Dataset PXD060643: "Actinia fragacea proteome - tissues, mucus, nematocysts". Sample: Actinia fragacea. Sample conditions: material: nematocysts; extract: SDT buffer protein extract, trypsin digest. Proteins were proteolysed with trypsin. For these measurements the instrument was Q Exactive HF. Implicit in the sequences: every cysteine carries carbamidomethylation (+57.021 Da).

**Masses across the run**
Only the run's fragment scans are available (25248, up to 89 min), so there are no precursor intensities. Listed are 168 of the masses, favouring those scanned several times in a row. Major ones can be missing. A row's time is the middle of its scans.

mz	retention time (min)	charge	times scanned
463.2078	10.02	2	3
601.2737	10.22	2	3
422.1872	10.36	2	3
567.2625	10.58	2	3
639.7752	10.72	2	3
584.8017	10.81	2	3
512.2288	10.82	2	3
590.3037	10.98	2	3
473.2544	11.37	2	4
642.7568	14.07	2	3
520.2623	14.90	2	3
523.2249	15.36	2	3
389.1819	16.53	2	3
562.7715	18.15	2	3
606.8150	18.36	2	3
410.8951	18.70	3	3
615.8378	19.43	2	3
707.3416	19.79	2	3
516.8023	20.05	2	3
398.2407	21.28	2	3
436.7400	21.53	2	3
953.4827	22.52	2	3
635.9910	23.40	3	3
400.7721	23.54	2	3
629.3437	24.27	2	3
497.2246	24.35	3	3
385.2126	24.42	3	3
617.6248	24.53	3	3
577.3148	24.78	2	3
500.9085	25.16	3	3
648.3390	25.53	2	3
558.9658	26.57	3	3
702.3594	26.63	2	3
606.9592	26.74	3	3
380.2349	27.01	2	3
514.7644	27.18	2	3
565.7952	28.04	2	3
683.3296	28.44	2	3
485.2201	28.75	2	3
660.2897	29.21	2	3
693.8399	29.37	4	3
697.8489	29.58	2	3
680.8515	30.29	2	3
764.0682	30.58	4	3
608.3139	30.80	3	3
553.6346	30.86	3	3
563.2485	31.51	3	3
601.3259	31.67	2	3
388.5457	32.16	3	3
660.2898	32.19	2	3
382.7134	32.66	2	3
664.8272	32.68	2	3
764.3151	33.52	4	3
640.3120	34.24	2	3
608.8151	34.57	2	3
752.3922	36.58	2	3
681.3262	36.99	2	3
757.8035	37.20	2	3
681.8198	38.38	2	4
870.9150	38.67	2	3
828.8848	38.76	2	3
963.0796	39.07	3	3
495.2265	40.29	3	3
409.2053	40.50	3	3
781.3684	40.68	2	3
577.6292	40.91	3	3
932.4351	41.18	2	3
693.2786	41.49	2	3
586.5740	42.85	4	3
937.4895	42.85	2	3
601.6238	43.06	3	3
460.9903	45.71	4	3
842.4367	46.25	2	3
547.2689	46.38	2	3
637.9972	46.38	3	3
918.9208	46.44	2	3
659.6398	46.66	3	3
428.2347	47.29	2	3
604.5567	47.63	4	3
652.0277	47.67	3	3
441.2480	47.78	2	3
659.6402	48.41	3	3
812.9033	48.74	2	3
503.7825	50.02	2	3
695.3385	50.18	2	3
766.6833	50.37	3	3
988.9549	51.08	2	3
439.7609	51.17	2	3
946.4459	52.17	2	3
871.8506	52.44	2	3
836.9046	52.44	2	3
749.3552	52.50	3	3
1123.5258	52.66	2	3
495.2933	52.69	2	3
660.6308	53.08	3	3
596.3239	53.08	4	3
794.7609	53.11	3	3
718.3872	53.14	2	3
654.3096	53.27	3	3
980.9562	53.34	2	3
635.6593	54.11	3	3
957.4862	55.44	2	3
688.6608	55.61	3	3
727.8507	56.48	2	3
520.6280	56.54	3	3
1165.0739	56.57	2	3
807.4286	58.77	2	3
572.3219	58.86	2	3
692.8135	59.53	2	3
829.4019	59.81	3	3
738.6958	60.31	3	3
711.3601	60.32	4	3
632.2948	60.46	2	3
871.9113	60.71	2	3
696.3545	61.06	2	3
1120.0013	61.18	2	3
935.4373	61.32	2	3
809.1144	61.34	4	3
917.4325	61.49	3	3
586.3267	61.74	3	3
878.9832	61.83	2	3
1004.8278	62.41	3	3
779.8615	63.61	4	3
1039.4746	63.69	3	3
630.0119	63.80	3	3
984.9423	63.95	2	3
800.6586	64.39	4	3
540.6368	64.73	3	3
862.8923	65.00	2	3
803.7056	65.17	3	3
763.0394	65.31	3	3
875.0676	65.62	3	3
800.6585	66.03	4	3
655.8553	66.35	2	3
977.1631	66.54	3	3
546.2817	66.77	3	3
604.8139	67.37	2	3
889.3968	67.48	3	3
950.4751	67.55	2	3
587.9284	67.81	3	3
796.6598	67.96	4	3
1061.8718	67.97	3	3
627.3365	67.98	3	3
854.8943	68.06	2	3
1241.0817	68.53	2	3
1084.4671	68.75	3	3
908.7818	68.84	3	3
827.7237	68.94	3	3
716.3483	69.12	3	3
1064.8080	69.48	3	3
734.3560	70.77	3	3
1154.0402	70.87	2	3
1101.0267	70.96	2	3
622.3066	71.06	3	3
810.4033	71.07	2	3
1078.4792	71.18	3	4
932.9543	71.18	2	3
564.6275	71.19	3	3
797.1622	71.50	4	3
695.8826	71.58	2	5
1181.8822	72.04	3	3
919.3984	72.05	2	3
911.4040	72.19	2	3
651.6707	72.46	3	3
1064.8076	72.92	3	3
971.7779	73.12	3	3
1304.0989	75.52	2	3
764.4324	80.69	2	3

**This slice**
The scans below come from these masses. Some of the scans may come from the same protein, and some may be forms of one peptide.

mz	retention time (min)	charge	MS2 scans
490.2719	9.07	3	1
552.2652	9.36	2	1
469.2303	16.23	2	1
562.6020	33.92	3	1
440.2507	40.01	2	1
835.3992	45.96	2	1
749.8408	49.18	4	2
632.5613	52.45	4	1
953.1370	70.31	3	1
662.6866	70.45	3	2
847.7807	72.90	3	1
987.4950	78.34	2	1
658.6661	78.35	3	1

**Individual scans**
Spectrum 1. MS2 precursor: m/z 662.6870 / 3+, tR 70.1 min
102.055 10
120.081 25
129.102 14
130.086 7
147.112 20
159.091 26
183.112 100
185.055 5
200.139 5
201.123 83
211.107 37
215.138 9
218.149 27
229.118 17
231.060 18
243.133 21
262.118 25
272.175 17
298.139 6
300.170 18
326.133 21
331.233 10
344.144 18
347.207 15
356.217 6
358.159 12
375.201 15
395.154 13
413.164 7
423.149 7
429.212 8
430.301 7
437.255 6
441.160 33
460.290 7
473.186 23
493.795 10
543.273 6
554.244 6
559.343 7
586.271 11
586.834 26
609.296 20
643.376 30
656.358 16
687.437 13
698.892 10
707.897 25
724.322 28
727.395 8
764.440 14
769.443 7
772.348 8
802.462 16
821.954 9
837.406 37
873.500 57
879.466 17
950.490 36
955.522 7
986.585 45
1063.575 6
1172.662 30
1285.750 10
Peptide call: EVDDLELWIADKEVIAK
Assignment confidence: 99%
Identified fragments:
102.055 a1+
129.102 y1-H2O+
130.086 y1-NH3+
147.112 y1+
159.091 imm(W)
200.139 y2-H2O+
201.123 a2+
211.107 b2-H2O+
215.138 int(LE-CO)
218.149 y2+
229.118 b2+
231.060 int(DD)
243.133 int(LE)
272.175 int(LW-CO)
300.170 int(LW)
326.133 b3-H2O+
331.233 y3+
344.144 b3+
356.217 int(LEL)
358.159 int(DLE)
429.212 int(ELW)
430.301 y4+
437.255 y8++
441.160 b4-H2O+
473.186 int(DDLE)
493.795 y9++
554.244 b5-H2O+
559.343 y5+
586.834 y10++
643.376 y11++
687.437 y6+
698.892 y12-H2O++
707.897 y12++
764.440 y13++
802.462 y7+
821.954 y14++
873.500 y8+
879.466 y15++
986.585 y9+
1172.662 y10+
1285.750 y11+

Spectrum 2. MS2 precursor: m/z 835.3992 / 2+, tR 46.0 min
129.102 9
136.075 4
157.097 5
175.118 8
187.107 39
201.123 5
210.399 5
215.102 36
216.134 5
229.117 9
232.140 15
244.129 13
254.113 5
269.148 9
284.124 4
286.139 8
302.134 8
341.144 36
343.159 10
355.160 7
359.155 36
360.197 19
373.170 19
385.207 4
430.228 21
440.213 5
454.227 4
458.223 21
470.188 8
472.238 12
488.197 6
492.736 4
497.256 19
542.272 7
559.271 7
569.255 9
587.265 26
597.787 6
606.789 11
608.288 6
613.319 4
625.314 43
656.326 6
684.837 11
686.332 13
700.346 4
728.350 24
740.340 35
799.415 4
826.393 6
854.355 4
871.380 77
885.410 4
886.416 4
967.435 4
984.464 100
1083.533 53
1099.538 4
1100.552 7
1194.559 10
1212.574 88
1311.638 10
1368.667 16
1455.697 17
Peptide call: DVSGVEVLMDQHQGR
Assignment confidence: 99%
Identified fragments:
129.102 int(GV-CO)
157.097 int(GV)
175.118 y1+
187.107 a2+
201.123 int(VE-CO)
215.102 b2+
229.117 int(VE)
232.140 y2+
244.129 int(VSG)
284.124 b3-H2O+
286.139 int(GVE)
302.134 b3+
341.144 b4-H2O+
359.155 b4+
360.197 y3+
373.170 int(SGVE)
385.207 int(GVEV)
430.228 a5+
440.213 b5-H2O+
458.223 b5+
492.736 y8++
497.256 y4+
542.272 y9++
559.271 a6+
569.255 b6-H2O+
587.265 b6+
597.787 y10-H2O++
606.789 y10++
608.288 y5-NH3+
625.314 y5+
656.326 y11++
684.837 y12++
686.332 b7+
728.350 y13++
740.340 y6+
799.415 b8+
826.393 precursor-H2O++
854.355 y7-NH3+
871.380 y7+
967.435 y8-NH3+
984.464 y8+
1083.533 y9+
1194.559 y10-H2O+
1212.574 y10+
1311.638 y11+
1368.667 y12+
1455.697 y13+

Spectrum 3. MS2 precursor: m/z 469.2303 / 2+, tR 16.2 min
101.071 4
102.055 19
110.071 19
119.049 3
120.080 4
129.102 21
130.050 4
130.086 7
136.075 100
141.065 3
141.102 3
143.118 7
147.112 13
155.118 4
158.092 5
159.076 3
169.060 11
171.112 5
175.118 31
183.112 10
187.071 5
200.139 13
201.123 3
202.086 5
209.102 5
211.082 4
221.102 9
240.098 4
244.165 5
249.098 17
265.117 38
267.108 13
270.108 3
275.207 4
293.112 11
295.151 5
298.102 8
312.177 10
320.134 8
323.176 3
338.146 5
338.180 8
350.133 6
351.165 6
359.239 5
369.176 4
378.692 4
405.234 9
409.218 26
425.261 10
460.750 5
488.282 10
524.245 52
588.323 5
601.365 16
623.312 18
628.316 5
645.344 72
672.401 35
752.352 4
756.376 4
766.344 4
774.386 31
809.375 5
Peptide call: YEGYLHR
Assignment confidence: 99%
Identified fragments:
102.055 imm(E)
110.071 imm(H)
136.075 imm(Y)
158.092 y1-NH3+
175.118 y1+
265.117 a2+
293.112 b2+
295.151 y2-NH3+
312.177 y2+
323.176 y5++
350.133 b3+
378.692 y6-H2O++
425.261 y3+
588.323 y4+
628.316 y5-NH3+
645.344 y5+
756.376 y6-H2O+
774.386 y6+
Further peaks fit a co-eluting peptide: EGEVDAYR (2+, m/z 469.72): b2+ 187.071, y2+ 338.180, y3+ 409.218, y4+ 524.245, y5+ 623.312, y6+ 752.352, y7+ 809.375

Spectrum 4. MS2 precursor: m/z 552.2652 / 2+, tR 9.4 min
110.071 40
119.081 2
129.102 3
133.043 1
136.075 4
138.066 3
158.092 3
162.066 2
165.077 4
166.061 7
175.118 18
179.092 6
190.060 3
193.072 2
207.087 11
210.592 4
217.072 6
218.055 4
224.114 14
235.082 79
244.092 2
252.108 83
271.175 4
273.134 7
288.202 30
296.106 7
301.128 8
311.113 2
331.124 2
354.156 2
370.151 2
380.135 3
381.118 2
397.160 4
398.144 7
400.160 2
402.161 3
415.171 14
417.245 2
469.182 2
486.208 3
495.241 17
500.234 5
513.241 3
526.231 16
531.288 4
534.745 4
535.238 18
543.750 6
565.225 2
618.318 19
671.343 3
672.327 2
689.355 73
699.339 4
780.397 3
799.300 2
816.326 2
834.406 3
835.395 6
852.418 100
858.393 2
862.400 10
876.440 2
Peptide call: NHYASNEIR
Assignment confidence: 99%
Identified fragments:
110.071 imm(H)
136.075 imm(Y)
158.092 y1-NH3+
175.118 y1+
224.114 a2+
235.082 b2-NH3+
244.092 int(NE)
252.108 b2+
271.175 y2-NH3+
273.134 int(HY-CO)
288.202 y2+
301.128 int(HY)
331.124 int(SNE)
397.160 b3-H2O+
398.144 b3-NH3+
402.161 int(ASNE)
415.171 b3+
417.245 y3+
469.182 b4-NH3+
486.208 b4+
495.241 y8++
531.288 y4+
543.750 precursor-NH3++
618.318 y5+
671.343 y6-H2O+
672.327 y6-NH3+
689.355 y6+
799.300 b7-NH3+
816.326 b7+
834.406 y7-H2O+
835.395 y7-NH3+
852.418 y7+

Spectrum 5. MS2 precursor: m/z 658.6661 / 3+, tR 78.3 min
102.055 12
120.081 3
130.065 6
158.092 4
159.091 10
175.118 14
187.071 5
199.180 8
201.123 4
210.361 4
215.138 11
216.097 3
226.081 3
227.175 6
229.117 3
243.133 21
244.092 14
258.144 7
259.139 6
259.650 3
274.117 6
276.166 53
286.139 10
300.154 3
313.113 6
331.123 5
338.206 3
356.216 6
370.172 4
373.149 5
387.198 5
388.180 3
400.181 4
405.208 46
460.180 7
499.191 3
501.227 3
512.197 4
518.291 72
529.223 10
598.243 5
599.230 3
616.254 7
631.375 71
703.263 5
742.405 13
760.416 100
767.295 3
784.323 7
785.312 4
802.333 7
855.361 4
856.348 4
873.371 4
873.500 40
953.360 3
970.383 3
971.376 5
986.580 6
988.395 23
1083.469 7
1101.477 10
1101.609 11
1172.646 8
Peptide call: DGINESWADLLELIETR
Assignment confidence: 99%
Identified fragments:
102.055 imm(E)
158.092 y1-NH3+
159.091 imm(W)
175.118 y1+
187.071 int(AD)
199.180 int(LL-CO)
201.123 int(DL-CO)
215.138 int(LE-CO)
216.097 int(NE-CO)
226.081 int(NE-H2O)
227.175 int(LL)
229.117 int(DL)
243.133 int(LE)
244.092 int(NE)
258.144 a3+
259.139 y2-NH3+
259.650 y4++
274.117 int(SW)
276.166 y2+
286.139 b3+
300.154 int(ADL)
313.113 int(NES-H2O)
331.123 int(NES)
338.206 int(LLE-H2O)
356.216 int(LLE)
373.149 int(WAD)
387.198 y3-H2O+
388.180 y3-NH3+
400.181 b4+
405.208 y3+
460.180 int(SWAD)
501.227 a5+
512.197 b5-NH3+
518.291 y4+
529.223 b5+
598.243 b6-H2O+
599.230 b6-NH3+
616.254 b6+
631.375 y5+
742.405 y6-H2O+
760.416 y6+
784.323 b7-H2O+
785.312 b7-NH3+
802.333 b7+
855.361 b8-H2O+
856.348 b8-NH3+
873.371 b8+
873.500 y7+
970.383 b9-H2O+
971.376 b9-NH3+
986.580 y8+
988.395 b9+
1083.469 b10-H2O+
1101.477 b10+
1101.609 y9+
1172.646 y10+

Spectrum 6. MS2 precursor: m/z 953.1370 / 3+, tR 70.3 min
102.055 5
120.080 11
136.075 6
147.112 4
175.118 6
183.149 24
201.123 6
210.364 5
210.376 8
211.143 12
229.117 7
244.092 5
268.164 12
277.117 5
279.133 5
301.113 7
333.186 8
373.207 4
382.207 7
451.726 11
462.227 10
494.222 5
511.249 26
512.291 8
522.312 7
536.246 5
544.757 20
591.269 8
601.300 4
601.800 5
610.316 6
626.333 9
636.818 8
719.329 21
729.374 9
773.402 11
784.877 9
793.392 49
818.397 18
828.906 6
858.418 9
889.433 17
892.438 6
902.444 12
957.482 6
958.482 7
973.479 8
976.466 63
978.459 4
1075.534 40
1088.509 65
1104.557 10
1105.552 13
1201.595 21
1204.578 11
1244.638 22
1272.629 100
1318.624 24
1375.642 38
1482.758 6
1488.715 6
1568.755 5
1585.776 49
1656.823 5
Peptide call: RNLQNFEADLAPIGNEVSAVQEEASR
Assignment confidence: 99%
Identified fragments:
102.055 imm(E)
120.080 imm(F)
175.118 y1+
183.149 int(PI-CO)
201.123 int(DL-CO)
211.143 int(PI)
229.117 int(DL)
244.092 int(NE)
268.164 int(PIG)
277.117 int(FE)
301.113 int(GNE)
333.186 y3+
382.207 int(PIGN)
451.726 b7++
462.227 y4+
511.249 int(PIGNE)
512.291 b4+
536.246 b9-NH3++
544.757 b9++
591.269 y5+
601.300 b10++
601.800 b10++ iso1
610.316 int(PIGNEV)
626.333 b5+
636.818 b11++
719.329 y6+
773.402 b6+
784.877 y15-NH3++
793.392 y15++
818.397 y7+
828.906 y16++
889.433 y8+
902.444 b7+
973.479 b8+
976.466 y9+
1075.534 y10+
1088.509 b9+
1201.595 b10+
1204.578 y11+
1244.638 a11+
1272.629 b11+
1318.624 y12+
1375.642 y13+
1482.758 b13+
1488.715 y14+
1568.755 y15-NH3+
1585.776 y15+
1656.823 y16+

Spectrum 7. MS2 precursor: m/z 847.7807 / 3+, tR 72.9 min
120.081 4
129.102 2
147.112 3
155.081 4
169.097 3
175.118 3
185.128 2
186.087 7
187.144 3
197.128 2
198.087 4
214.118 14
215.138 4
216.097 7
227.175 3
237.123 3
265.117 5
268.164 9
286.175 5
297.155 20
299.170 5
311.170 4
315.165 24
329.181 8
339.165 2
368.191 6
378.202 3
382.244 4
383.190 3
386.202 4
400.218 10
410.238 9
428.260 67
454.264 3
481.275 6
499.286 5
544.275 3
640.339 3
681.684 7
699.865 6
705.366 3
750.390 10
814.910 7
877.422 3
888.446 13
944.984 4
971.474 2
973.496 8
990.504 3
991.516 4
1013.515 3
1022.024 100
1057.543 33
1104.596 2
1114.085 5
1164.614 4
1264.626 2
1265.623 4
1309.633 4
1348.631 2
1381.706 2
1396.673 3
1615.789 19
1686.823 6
Peptide call: VNTIAPGLFETPMFVAGRPDPVGR
Assignment confidence: 99%
Identified fragments:
120.081 imm(F)
155.081 int(PG)
169.097 int(AP)
175.118 y1+
185.128 int(IA)
187.144 int(TI-CO)
197.128 int(PV)
198.087 int(NT-H2O)
214.118 b2+
215.138 int(TI)
216.097 int(NT)
268.164 int(PGL)
286.175 int(TIA)
297.155 b3-H2O+
311.170 int(NTI-H2O)
315.165 b3+
329.181 int(NTI)
400.218 int(NTIA)
410.238 b4-H2O+
428.260 y4+
481.275 b5-H2O+
499.286 b5+
544.275 int(PGLFE)
640.339 y6+
699.865 y13++
750.390 y14++
814.910 y15++
888.446 y16++
944.984 y17++
973.496 y18++
991.516 b19-NH3++
1013.515 y19-NH3++
1022.024 y19++
1057.543 b20++
1114.085 y21++
1164.614 y22++
1381.706 y13-NH3+

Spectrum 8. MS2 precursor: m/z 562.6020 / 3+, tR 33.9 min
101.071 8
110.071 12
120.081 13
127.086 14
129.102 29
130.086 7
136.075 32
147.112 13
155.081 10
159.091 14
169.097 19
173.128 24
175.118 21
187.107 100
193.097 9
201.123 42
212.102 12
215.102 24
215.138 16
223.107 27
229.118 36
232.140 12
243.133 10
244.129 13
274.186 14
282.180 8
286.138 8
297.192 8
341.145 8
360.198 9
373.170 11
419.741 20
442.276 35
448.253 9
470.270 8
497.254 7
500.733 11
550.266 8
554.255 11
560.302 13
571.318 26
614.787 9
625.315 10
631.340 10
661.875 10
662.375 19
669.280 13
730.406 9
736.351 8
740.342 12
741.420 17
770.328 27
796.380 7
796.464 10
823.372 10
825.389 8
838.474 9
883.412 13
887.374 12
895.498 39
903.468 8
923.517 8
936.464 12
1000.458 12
Relative to scan 2, the neutral mass is about 16.00 Da heavier. Shared peaks include that scan's b2+, y1+, y2+, y3+, y4+, y5+ and y6+. Shifted by that mass, divided by the ion's charge: that scan's y7+ to 887.374, y8+ to 1000.458, y8++ to 500.733, y9++ to 550.266, y10++ to 614.787.
Peptide call: DVSGVEVLM[+15.9949]DQHQGR
Assignment confidence: 99%
Identified fragments:
101.071 imm(Q)
110.071 imm(H)
175.118 y1+
187.107 a2+
215.102 b2+
232.140 y2+
244.129 int(VSG)
341.145 b4-H2O+
360.198 y3+
373.170 int(SGVE)
497.254 y4+
500.733 y8++
550.266 y9++
614.787 y10++
625.315 y5+
736.351 y13++
740.342 y6+
823.372 y7-CH4SO+
887.374 y7+
936.464 y8-CH4SO+
1000.458 y8+
Further peaks fit a co-eluting peptide: VEGPGIEPGIR (2+, m/z 562.31): b2+ 229.118, b3+ 286.138, y4+ 442.276, y5+ 571.318, y7+ 741.420, y8+ 838.474, y9+ 895.498

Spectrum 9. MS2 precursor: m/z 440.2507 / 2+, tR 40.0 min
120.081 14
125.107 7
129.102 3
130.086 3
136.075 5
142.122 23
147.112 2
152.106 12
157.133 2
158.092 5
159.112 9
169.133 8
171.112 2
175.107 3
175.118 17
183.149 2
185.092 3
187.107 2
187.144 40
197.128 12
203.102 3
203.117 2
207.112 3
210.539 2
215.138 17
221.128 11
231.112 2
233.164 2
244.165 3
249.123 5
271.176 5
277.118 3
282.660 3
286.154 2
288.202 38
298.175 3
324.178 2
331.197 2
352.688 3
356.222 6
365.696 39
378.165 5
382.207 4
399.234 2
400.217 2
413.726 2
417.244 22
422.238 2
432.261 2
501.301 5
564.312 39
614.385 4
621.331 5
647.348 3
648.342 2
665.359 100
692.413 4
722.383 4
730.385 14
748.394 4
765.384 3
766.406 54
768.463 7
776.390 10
Peptide call: LTTFELR
Assignment confidence: 99%
Identified fragments:
120.081 imm(F)
158.092 y1-NH3+
175.107 int(TT-CO)
175.118 y1+
185.092 int(TT-H2O)
187.144 a2+
197.128 b2-H2O+
203.102 int(TT)
215.138 b2+
221.128 int(TF-CO)
231.112 int(TF-H2O)
249.123 int(TF)
271.176 y2-NH3+
277.118 int(FE)
282.660 y4++
288.202 y2+
298.175 b3-H2O+
324.178 y5-H2O++
378.165 int(TFE)
399.234 y3-H2O+
400.217 y3-NH3+
417.244 y3+
564.312 y4+
647.348 y5-H2O+
665.359 y5+
748.394 y6-H2O+
766.406 y6+

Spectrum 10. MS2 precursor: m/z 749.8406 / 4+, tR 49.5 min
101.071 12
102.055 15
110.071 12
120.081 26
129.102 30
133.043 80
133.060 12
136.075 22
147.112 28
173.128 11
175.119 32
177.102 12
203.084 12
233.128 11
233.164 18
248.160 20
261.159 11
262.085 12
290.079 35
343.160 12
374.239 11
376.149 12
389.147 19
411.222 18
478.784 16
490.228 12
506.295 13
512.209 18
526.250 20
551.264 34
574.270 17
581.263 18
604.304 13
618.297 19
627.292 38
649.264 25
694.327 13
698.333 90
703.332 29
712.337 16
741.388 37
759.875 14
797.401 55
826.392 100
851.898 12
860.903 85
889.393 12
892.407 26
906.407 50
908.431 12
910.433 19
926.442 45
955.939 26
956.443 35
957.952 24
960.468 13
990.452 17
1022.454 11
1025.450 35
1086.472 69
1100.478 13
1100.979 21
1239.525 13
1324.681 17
Peptide call: SASHEHPAAHPLSTLN[+0.9840]CVCEVATDYTK
Assignment confidence: 95%
Identified fragments:
102.055 imm(E)
110.071 imm(H)
129.102 y1-H2O+
133.043 imm(C(cam))
136.075 imm(Y)
147.112 y1+
248.160 y2+
262.085 int(CE-CO)
290.079 int(CE)
389.147 int(LN[+0.9840]C)
411.222 y3+
512.209 b5+
526.250 y4+
551.264 b16+++
618.297 b12++
627.292 y5+
649.264 b6+
698.333 y6+
703.332 b14-H2O++
712.337 b14++
759.875 b15-H2O++
797.401 y7+
826.392 b16++
906.407 b17++
908.431 y8-H2O+
926.442 y8+
955.939 b18++
956.443 b18++ iso1
1025.450 b10+
1086.472 y9+
1100.478 b20++
1100.979 b20++ iso1

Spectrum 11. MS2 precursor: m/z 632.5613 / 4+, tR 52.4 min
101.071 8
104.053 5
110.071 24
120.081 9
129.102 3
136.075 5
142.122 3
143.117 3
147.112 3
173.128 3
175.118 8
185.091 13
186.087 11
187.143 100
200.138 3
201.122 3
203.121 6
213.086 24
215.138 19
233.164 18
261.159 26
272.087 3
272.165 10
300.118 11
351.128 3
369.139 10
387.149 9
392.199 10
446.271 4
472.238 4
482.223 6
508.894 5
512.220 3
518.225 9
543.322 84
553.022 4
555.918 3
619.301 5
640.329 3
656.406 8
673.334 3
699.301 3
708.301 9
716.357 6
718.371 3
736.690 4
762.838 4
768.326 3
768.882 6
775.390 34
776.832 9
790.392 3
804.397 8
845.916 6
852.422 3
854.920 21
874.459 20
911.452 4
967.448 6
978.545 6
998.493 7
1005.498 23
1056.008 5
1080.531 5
Peptide call: no peptide assigned

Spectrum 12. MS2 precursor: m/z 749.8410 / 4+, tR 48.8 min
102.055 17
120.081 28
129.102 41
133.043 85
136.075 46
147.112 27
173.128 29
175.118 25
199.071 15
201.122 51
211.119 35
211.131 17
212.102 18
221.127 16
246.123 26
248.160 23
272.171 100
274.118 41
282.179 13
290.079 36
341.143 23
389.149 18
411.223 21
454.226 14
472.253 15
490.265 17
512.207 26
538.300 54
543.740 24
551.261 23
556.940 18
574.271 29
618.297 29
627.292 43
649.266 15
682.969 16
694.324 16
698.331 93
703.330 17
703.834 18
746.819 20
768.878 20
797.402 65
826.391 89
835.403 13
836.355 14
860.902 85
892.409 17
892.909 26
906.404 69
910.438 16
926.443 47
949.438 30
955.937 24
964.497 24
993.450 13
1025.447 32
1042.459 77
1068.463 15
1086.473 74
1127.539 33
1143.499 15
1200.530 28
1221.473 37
The same precursor as scan 10. Recurring here: that scan's y1+, y2+, y3+, y5+, y6+, y7+, y8+ and y9+.
Peptide call: SASHEHPAAHPLSTLN[+0.9840]CVCEVATDYTK
Assignment confidence: 98%
Identified fragments:
102.055 imm(E)
129.102 y1-H2O+
133.043 imm(C(cam))
136.075 imm(Y)
147.112 y1+
248.160 y2+
389.149 int(LN[+0.9840]C)
411.223 y3+
512.207 b5+
543.740 y9++
551.261 b16+++
618.297 b12++
627.292 y5+
649.266 b6+
698.331 y6+
703.330 b14-H2O++
703.834 b14-H2O++ iso1
768.878 b15++
797.402 y7+
826.391 b16++
906.404 b17++
926.443 y8+
955.937 b18++
1025.447 b10+
1068.463 y9-H2O+
1086.473 y9+

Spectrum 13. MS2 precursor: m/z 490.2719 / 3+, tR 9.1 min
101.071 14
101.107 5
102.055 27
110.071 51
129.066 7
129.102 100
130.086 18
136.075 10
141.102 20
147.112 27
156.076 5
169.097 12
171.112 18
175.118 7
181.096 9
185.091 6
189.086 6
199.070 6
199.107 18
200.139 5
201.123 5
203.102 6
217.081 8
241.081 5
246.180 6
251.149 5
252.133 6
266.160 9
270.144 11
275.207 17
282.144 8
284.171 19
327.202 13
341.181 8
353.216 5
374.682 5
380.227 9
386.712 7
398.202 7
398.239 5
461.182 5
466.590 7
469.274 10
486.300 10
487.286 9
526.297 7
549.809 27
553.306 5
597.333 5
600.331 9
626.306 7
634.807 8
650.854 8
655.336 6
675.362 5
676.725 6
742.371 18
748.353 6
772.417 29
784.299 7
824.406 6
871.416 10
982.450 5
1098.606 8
Peptide call: APTTPTKPSTPDKK
Assignment confidence: 99%
Identified fragments:
101.107 imm(K)
129.102 y1-H2O+
130.086 y1-NH3+
141.102 a2+
147.112 y1+
169.097 b2+
252.133 b3-H2O+
270.144 b3+
275.207 y2+
327.202 int(PTK)
341.181 int(PDK)
386.712 y7++
466.590 y13+++
469.274 y4-H2O+
487.286 y4+
549.809 y10++
600.331 y11++
650.854 y12++
675.362 y6+
772.417 y7+
1098.606 y10+

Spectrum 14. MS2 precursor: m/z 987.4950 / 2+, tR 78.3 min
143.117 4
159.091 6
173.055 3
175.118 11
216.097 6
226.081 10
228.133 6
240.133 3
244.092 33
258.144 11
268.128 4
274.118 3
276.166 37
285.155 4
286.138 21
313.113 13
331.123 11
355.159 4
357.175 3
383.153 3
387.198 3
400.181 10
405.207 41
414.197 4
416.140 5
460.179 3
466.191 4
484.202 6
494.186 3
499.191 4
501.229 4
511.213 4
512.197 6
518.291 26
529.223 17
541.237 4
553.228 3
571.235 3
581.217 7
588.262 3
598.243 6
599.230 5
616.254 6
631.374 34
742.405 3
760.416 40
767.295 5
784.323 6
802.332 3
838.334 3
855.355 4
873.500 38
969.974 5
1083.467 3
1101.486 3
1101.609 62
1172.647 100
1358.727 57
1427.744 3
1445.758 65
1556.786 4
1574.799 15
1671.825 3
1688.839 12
The same neutral mass as scan 5, in a different charge state and at about the same time. The peaks in common include scan 5's y2+, y3+, y4+, y5+, y6+, y7+, y9+ and y10+.
Peptide call: DGINESWADLLELIETR
Assignment confidence: 99%
Identified fragments:
159.091 imm(W)
173.055 b2+
175.118 y1+
216.097 int(NE-CO)
226.081 int(NE-H2O)
228.133 int(IN)
244.092 int(NE)
258.144 a3+
268.128 b3-H2O+
274.118 int(SW)
276.166 y2+
285.155 int(GIN)
286.138 b3+
313.113 int(NES-H2O)
331.123 int(NES)
357.175 int(INE)
383.153 b4-NH3+
387.198 y3-H2O+
400.181 b4+
405.207 y3+
414.197 int(GINE)
460.179 int(SWAD)
501.229 a5+
511.213 b5-H2O+
512.197 b5-NH3+
518.291 y4+
529.223 b5+
588.262 a6+
598.243 b6-H2O+
599.230 b6-NH3+
616.254 b6+
631.374 y5+
742.405 y6-H2O+
760.416 y6+
784.323 b7-H2O+
802.332 b7+
855.355 b8-H2O+
873.500 y7+
1083.467 b10-H2O+
1101.486 b10+
1101.609 y9+
1172.647 y10+
1358.727 y11+
1427.744 y12-H2O+
1445.758 y12+
1556.786 y13-H2O+
1574.799 y13+
1671.825 y14-NH3+
1688.839 y14+

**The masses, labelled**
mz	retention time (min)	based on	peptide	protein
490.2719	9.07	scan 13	APTTPTKPSTPDKK	Spectrin beta chain (A0A6P8HCV3)
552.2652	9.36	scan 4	NHYASNEIR	Spectrin beta chain (A0A6P8HCV3)
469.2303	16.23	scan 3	YEGYLHR	Spectrin beta chain (A0A6P8HCV3)
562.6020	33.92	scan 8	DVSGVEVLM[+15.9949]DQHQGR	Spectrin beta chain (A0A6P8HCV3)
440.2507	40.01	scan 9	LTTFELR	Spectrin beta chain (A0A6P8HCV3)
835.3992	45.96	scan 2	DVSGVEVLMDQHQGR	Spectrin beta chain (A0A6P8HCV3)
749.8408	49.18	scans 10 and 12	SASHEHPAAHPLSTLN[+0.9840]CVCEVATDYTK	Spectrin beta chain (A0A6P8HCV3)
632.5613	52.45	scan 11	not assigned	-
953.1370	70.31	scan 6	RNLQNFEADLAPIGNEVSAVQEEASR	Spectrin beta chain (A0A6P8HCV3)
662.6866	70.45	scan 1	EVDDLELWIADKEVIAK	Spectrin beta chain (A0A6P8HCV3)
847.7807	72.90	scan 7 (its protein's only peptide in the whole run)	VNTIAPGLFETPMFVAGRPDPVGR	3-hydroxyacyl-CoA dehydrogenase type-2 (A0A6P8IUN6) (rests on one peptide)
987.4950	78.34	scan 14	DGINESWADLLELIETR	Spectrin beta chain (A0A6P8HCV3)
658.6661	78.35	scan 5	DGINESWADLLELIETR	Spectrin beta chain (A0A6P8HCV3)

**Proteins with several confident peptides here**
- Scans 1, 2, 3, 4, 5, 6, 8, 9, 10, 12, 13 and 14: 9 peptides of Spectrin beta chain (LOC116290061, A0A6P8HCV3, Actinia tenebrosa). These scans cover residues 1751-1767, 1826-1842, 1889-1914, 1987-2001, 2026-2034, 2124-2130, 2225-2231, 2267-2293 and 2331-2344 of its 2363 residues.